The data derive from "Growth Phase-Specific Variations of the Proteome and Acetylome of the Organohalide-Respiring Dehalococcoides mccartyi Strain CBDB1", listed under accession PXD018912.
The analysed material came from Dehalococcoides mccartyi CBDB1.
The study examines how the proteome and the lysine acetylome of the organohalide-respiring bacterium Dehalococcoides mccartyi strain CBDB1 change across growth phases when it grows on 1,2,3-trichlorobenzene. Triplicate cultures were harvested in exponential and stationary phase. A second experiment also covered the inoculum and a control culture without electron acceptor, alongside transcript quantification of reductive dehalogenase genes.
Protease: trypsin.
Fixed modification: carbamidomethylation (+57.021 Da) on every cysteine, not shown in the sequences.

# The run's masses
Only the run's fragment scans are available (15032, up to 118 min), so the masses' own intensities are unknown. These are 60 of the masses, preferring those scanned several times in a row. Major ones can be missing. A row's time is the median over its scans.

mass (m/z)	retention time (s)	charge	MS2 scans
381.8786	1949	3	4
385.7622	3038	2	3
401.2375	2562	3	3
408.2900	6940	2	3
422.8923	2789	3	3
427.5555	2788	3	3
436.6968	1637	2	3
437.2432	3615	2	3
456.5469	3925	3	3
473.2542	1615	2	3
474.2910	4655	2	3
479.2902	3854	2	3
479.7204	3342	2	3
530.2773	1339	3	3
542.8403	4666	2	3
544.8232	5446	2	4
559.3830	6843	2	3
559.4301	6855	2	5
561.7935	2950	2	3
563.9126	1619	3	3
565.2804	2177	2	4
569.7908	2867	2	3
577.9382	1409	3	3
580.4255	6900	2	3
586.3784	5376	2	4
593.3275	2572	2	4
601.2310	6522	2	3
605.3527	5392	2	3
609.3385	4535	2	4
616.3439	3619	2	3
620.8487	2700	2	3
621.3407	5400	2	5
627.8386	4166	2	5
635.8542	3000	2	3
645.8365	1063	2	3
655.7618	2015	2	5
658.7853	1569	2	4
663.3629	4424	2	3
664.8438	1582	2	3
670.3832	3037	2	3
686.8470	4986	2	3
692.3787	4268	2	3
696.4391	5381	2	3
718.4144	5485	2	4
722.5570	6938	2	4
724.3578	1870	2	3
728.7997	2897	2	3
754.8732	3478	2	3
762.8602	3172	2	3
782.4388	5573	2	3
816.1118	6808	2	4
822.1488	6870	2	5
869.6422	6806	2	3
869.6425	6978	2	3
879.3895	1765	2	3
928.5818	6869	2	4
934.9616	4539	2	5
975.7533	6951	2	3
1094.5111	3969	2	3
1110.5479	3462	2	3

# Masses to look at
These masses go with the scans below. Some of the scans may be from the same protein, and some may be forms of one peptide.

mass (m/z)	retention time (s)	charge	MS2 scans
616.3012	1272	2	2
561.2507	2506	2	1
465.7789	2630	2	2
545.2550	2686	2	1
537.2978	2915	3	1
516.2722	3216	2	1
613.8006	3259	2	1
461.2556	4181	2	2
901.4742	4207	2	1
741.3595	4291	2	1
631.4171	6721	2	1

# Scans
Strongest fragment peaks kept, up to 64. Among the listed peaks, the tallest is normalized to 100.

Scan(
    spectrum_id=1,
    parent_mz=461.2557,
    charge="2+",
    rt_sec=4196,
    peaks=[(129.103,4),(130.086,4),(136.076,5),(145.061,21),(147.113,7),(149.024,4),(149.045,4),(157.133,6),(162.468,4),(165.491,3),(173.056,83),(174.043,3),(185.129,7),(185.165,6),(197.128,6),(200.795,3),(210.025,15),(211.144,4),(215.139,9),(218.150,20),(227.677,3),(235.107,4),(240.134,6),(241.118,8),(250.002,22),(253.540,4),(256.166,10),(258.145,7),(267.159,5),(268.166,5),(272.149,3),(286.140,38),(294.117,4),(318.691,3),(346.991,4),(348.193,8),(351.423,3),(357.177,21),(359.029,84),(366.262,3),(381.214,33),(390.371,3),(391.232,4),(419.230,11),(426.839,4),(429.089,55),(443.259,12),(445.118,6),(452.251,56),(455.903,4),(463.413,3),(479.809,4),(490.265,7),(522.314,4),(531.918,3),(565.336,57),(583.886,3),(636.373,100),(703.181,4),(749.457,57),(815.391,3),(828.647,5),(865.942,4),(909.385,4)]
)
Assignments: no ion series assigned
Proposed sequence: no peptide assigned

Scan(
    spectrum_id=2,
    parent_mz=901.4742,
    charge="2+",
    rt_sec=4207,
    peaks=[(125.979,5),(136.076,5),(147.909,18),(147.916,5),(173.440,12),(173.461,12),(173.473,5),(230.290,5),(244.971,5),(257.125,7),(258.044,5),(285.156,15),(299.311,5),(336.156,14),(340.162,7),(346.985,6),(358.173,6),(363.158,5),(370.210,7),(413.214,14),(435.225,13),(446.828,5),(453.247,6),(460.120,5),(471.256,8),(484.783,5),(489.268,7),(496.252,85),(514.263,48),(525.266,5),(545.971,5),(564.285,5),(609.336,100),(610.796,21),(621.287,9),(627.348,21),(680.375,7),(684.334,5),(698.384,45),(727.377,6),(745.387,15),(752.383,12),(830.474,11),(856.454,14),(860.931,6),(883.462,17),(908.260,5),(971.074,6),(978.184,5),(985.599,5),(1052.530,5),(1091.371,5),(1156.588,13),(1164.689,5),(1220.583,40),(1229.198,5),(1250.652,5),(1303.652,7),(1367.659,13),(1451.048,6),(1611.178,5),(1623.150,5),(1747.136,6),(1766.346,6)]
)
Assignments: no ion series assigned
Proposed sequence: no reliable match

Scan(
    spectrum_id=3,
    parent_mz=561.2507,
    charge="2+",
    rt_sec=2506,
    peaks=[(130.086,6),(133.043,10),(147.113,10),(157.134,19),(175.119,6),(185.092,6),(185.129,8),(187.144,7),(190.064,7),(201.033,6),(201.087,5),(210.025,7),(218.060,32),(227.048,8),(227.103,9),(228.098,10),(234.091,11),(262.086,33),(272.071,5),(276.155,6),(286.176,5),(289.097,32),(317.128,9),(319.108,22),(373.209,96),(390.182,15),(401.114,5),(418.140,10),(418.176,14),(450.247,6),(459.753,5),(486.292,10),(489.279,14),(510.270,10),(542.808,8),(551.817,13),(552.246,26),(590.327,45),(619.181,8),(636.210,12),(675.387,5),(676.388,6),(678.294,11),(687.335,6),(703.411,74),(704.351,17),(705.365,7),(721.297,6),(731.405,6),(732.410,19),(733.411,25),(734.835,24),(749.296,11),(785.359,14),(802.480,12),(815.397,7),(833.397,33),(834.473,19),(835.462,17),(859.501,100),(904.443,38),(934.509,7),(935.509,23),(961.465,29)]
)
Assignments: 147.113 = y1, 276.155 = y2, 373.209 = y3, 486.292 = y4, 833.397 = y6, 904.443 = y7, 961.465 = y8, 218.060 = b2, 289.097 = b3, 418.140 = b4, 636.210 = b5, 749.296 = b6, 130.086 = y1-NH3, 687.335 = y5-NH3, 815.397 = y6-H2O, 133.043 = a1, 190.064 = a2, 721.297 = a6, 552.246 = precursor-H2O++
Proposed sequence: CGAEW(+31.99)IPEK
Assignment confidence: strong

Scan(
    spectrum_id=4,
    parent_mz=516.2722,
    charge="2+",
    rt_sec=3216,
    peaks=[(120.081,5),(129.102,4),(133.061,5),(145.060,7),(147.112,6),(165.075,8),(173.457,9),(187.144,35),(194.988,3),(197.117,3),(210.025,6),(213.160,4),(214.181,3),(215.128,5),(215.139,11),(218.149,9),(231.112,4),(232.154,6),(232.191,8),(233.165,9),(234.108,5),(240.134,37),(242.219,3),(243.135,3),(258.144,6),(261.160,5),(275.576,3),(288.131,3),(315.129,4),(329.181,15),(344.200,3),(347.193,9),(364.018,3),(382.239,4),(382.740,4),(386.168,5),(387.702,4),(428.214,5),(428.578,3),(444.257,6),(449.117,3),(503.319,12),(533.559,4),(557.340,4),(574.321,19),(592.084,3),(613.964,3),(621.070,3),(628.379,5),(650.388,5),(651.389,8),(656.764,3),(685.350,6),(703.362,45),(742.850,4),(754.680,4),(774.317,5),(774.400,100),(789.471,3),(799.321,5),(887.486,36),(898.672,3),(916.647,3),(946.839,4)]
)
Assignments: 147.112 = y1, 574.321 = y5, 703.362 = y6, 774.400 = y7, 387.702 = y7++, 258.144 = b2, 329.181 = b3, 129.102 = y1-H2O, 685.350 = y6-H2O, 240.134 = b2-H2O, 428.214 = int(DALQ)
Proposed sequence: KEAEDALQK
Assignment confidence: moderate
Competing matches: EKAEDALQK (very weak)

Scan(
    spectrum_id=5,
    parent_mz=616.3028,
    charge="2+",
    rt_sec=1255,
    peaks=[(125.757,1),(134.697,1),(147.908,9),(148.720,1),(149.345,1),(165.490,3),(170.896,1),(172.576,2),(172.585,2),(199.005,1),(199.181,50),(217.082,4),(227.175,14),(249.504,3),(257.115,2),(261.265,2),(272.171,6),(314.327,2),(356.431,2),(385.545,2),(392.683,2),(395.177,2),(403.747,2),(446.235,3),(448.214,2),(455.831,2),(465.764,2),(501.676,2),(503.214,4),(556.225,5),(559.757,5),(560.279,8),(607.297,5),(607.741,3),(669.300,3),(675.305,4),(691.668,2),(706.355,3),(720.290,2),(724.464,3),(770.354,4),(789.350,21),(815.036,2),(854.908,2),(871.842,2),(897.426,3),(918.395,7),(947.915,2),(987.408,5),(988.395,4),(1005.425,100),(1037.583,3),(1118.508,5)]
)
Assignments: 272.171 = y2, 446.235 = y4, 560.279 = y5, 675.305 = y6, 789.350 = y7, 395.177 = y7++, 918.395 = y8, 1005.425 = y9, 503.214 = y9++, 1118.508 = y10, 559.757 = y10++, 227.175 = b2, 987.408 = y9-H2O, 988.395 = y9-NH3, 199.181 = a2, 607.297 = precursor-H2O++, 217.082 = int(SE)
Proposed sequence: LISENDNSSPR
Assignment confidence: strong

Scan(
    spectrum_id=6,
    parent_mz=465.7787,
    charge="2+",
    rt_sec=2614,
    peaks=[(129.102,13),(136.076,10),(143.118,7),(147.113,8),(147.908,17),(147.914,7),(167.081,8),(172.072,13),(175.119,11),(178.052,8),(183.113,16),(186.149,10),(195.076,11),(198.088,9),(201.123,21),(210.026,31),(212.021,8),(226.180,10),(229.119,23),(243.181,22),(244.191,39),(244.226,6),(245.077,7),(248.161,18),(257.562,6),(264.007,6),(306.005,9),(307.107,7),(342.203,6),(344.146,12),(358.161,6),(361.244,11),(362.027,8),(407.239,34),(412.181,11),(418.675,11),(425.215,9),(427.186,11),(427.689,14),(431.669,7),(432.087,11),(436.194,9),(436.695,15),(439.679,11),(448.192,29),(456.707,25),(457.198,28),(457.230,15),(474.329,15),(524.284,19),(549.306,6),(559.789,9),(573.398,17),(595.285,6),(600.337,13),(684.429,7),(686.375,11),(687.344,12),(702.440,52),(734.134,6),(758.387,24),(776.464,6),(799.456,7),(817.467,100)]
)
Assignments: 147.113 = y1, 248.161 = y2, 361.244 = y3, 474.329 = y4, 573.398 = y5, 702.440 = y6, 817.467 = y7, 229.119 = b2, 358.161 = b3, 457.230 = b4, 129.102 = y1-H2O, 684.429 = y6-H2O, 799.456 = y7-H2O, 201.123 = a2, 342.203 = int(EVL), 344.146 = int(DEV)
Proposed sequence: IDEVLITK
Assignment confidence: very strong

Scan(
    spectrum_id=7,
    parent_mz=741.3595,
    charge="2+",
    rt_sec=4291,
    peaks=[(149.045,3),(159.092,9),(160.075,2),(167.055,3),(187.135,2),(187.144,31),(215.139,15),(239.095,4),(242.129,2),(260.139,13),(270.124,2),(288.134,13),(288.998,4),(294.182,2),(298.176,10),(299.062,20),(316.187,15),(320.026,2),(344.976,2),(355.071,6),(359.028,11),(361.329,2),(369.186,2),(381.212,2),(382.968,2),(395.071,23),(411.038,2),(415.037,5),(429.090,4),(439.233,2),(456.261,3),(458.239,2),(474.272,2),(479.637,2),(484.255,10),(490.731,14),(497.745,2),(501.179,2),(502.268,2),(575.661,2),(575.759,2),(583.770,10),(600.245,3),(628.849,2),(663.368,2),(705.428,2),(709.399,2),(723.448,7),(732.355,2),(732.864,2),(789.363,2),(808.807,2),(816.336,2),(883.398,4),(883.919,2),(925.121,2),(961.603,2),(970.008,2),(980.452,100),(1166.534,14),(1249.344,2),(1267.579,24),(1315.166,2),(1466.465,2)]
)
Assignments: 294.182 = y2, 381.212 = y3, 883.398 = y7, 980.452 = y8, 490.731 = y8++, 1166.534 = y9, 583.770 = y9++, 1267.579 = y10, 215.139 = b2, 316.187 = b3, 502.268 = b4, 298.176 = b3-H2O, 484.255 = b4-H2O, 187.144 = a2, 474.272 = a4, 732.355 = precursor-H2O++, 260.139 = int(TW-CO), 270.124 = int(TW-H2O), 288.134 = int(TW), 501.179 = int(PNCE), 600.245 = int(PNCEV), 159.092 = immonium W
Proposed sequence: TITWPNCEVSFK
Assignment confidence: very strong

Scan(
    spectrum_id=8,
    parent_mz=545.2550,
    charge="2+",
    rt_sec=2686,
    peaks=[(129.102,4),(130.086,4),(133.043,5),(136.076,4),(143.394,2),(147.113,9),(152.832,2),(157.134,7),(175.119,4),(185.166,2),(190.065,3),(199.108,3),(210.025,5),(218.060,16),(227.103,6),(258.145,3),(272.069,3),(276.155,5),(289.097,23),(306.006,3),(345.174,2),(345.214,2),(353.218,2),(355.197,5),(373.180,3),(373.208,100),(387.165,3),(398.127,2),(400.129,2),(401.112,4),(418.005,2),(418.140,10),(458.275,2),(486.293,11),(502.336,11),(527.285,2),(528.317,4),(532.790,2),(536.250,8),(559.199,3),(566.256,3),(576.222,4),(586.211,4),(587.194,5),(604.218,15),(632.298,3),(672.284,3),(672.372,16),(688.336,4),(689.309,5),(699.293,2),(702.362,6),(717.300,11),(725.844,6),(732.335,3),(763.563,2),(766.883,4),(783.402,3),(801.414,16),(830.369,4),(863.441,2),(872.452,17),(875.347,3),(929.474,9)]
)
Compared with scan 3, the neutral mass is about 31.99 Da lighter. Shared peaks include that scan's b2, b3, b4, y1, y2, y3 and y4. Moved by the same mass: that scan's b5 to 604.218, b6 to 717.300, y6 to 801.414, y7 to 872.452, y8 to 929.474.
Assignments: 147.113 = y1, 276.155 = y2, 373.208 = y3, 486.293 = y4, 672.372 = y5, 801.414 = y6, 872.452 = y7, 929.474 = y8, 218.060 = b2, 289.097 = b3, 418.140 = b4, 604.218 = b5, 717.300 = b6, 129.102 = y1-H2O, 130.086 = y1-NH3, 258.145 = y2-H2O, 355.197 = y3-H2O, 783.402 = y6-H2O, 400.129 = b4-H2O, 586.211 = b5-H2O, 699.293 = b6-H2O, 133.043 = a1, 190.065 = a2, 576.222 = a5, 689.309 = a6, 536.250 = precursor-H2O++, 199.108 = int(PE-CO), 227.103 = int(PE), 387.165 = int(AEW)
Proposed sequence: CGAEWIPEK
Assignment confidence: very strong

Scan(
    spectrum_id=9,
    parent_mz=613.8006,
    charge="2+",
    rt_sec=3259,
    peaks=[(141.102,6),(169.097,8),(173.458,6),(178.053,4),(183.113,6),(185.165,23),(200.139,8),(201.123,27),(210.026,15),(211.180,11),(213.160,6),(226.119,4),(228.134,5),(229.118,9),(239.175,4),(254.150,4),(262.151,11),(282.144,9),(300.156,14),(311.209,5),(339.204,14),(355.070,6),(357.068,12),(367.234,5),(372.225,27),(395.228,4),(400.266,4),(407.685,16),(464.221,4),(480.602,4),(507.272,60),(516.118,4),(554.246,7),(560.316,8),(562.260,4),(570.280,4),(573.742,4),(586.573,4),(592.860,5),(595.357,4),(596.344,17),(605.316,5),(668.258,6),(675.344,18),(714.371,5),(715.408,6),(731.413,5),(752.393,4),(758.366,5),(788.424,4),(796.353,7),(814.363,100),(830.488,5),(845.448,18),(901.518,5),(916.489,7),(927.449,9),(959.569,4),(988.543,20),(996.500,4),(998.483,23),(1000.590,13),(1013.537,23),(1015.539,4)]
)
Assignments: 554.246 = y4, 814.363 = y6, 407.685 = y6++, 927.449 = y7, 998.483 = y8, 229.118 = b2, 300.156 = b3, 796.353 = y6-H2O, 282.144 = b3-H2O, 395.228 = b4-H2O, 201.123 = a2, 668.258 = int(PYYED)
Proposed sequence: EVALPYYEDK
Assignment confidence: strong

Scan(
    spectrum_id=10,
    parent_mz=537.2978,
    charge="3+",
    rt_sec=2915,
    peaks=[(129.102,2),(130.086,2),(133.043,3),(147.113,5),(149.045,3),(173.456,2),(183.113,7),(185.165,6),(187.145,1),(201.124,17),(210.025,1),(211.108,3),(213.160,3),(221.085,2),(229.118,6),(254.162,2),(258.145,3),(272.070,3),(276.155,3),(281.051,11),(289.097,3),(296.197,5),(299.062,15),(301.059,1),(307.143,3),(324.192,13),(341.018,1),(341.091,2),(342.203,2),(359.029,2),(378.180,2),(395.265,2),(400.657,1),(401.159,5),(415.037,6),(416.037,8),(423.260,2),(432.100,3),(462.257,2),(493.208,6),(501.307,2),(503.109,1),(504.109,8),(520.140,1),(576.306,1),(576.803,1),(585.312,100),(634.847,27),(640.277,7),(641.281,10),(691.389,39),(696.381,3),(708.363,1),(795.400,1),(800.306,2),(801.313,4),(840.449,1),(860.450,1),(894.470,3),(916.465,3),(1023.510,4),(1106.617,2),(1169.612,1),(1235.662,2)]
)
Assignments: 147.113 = y1, 276.155 = y2, 462.257 = y4, 916.465 = y8, 1169.612 = y10, 585.312 = y10++, 634.847 = y11++, 691.389 = y12++, 229.118 = b2, 342.203 = b3, 1235.662 = b11, 129.102 = y1-H2O, 130.086 = y1-NH3, 258.145 = y2-H2O, 576.306 = y10-H2O++, 576.803 = y10-NH3++, 211.108 = b2-H2O, 324.192 = b3-H2O, 423.260 = b4-H2O, 201.124 = a2, 185.165 = int(VI-CO), 213.160 = int(VI), 254.162 = int(PR)
Proposed sequence: EVIVPRPEVESVEK
Assignment confidence: very strong

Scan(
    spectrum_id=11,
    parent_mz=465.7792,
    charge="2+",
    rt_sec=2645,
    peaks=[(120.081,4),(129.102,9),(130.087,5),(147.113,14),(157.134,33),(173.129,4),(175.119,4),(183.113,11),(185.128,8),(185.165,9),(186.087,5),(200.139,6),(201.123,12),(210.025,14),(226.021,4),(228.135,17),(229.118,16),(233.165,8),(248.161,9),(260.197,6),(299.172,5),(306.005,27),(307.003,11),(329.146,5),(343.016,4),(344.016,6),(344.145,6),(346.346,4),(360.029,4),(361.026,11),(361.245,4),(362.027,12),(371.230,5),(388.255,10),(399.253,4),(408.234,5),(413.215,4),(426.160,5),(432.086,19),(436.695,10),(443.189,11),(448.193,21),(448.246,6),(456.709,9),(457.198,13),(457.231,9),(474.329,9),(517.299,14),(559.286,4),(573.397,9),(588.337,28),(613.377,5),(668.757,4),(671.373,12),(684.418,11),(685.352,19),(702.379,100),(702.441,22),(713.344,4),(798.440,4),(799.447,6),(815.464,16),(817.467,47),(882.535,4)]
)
Same precursor as scan 6. Shared peaks include scan 6's b4, y1, y2, y3, y4, y5, y6 and y7.
Assignments: 147.113 = y1, 248.161 = y2, 361.245 = y3, 474.329 = y4, 573.397 = y5, 702.441 = y6, 817.467 = y7, 229.118 = b2, 457.231 = b4, 129.102 = y1-H2O, 130.087 = y1-NH3, 201.123 = a2, 344.145 = int(DEV)
Proposed sequence: IDEVLITK
Assignment confidence: very strong

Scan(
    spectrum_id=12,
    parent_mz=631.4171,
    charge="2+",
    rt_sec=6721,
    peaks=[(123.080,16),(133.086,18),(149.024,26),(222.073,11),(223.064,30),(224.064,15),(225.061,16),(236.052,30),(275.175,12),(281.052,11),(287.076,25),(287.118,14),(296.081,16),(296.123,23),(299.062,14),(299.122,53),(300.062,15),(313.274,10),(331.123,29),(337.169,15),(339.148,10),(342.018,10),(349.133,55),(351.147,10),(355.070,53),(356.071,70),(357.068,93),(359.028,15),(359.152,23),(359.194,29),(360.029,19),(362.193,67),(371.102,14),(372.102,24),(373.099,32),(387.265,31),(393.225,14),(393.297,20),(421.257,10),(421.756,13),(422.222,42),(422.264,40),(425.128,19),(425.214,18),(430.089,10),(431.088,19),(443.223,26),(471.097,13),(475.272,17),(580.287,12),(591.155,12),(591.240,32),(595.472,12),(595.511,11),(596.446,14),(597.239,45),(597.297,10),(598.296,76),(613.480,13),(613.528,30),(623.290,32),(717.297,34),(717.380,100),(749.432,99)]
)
Assignments: no ion series assigned
Proposed sequence: unidentified

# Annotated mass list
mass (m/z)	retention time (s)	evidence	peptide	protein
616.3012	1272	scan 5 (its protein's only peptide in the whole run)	LISENDNSSPR	cbdbA857 (rests on one peptide)
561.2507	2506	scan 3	CGAEW(+31.99)IPEK	Periplasmic [Fe] hydrogenase large subunit (A0A142V9E4)
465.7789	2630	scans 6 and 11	IDEVLITK	Probable hemolysin-related protein (A0A916KN32)
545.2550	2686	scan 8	CGAEWIPEK	Periplasmic [Fe] hydrogenase large subunit (A0A142V9E4)
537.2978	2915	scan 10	EVIVPRPEVESVEK	Probable hemolysin-related protein (A0A916KN32)
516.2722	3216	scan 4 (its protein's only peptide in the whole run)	KEAEDALQK (uncertain)	histidine kinase (A0AB38ZA20), if the peptide is right (rests on one peptide)
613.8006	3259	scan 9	EVALPYYEDK	Periplasmic [Fe] hydrogenase large subunit (A0A142V9E4)
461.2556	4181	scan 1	no label	-
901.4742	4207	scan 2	no label	-
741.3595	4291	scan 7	TITWPNCEVSFK	Periplasmic [Fe] hydrogenase large subunit (A0A142V9E4)
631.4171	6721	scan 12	no label	-

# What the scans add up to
- Scans 3, 7, 8 and 9: 3 peptides of Periplasmic [Fe] hydrogenase large subunit (C1G86_0658, A0A142V9E4). These scans cover residues 154-163, 191-202 and 209-217 of its 240 residues.
- Scans 6, 10 and 11: 2 peptides of Probable hemolysin-related protein (cbdbA1389, A0A916KN32). These scans cover residues 205-218 and 409-416 of its 424 residues.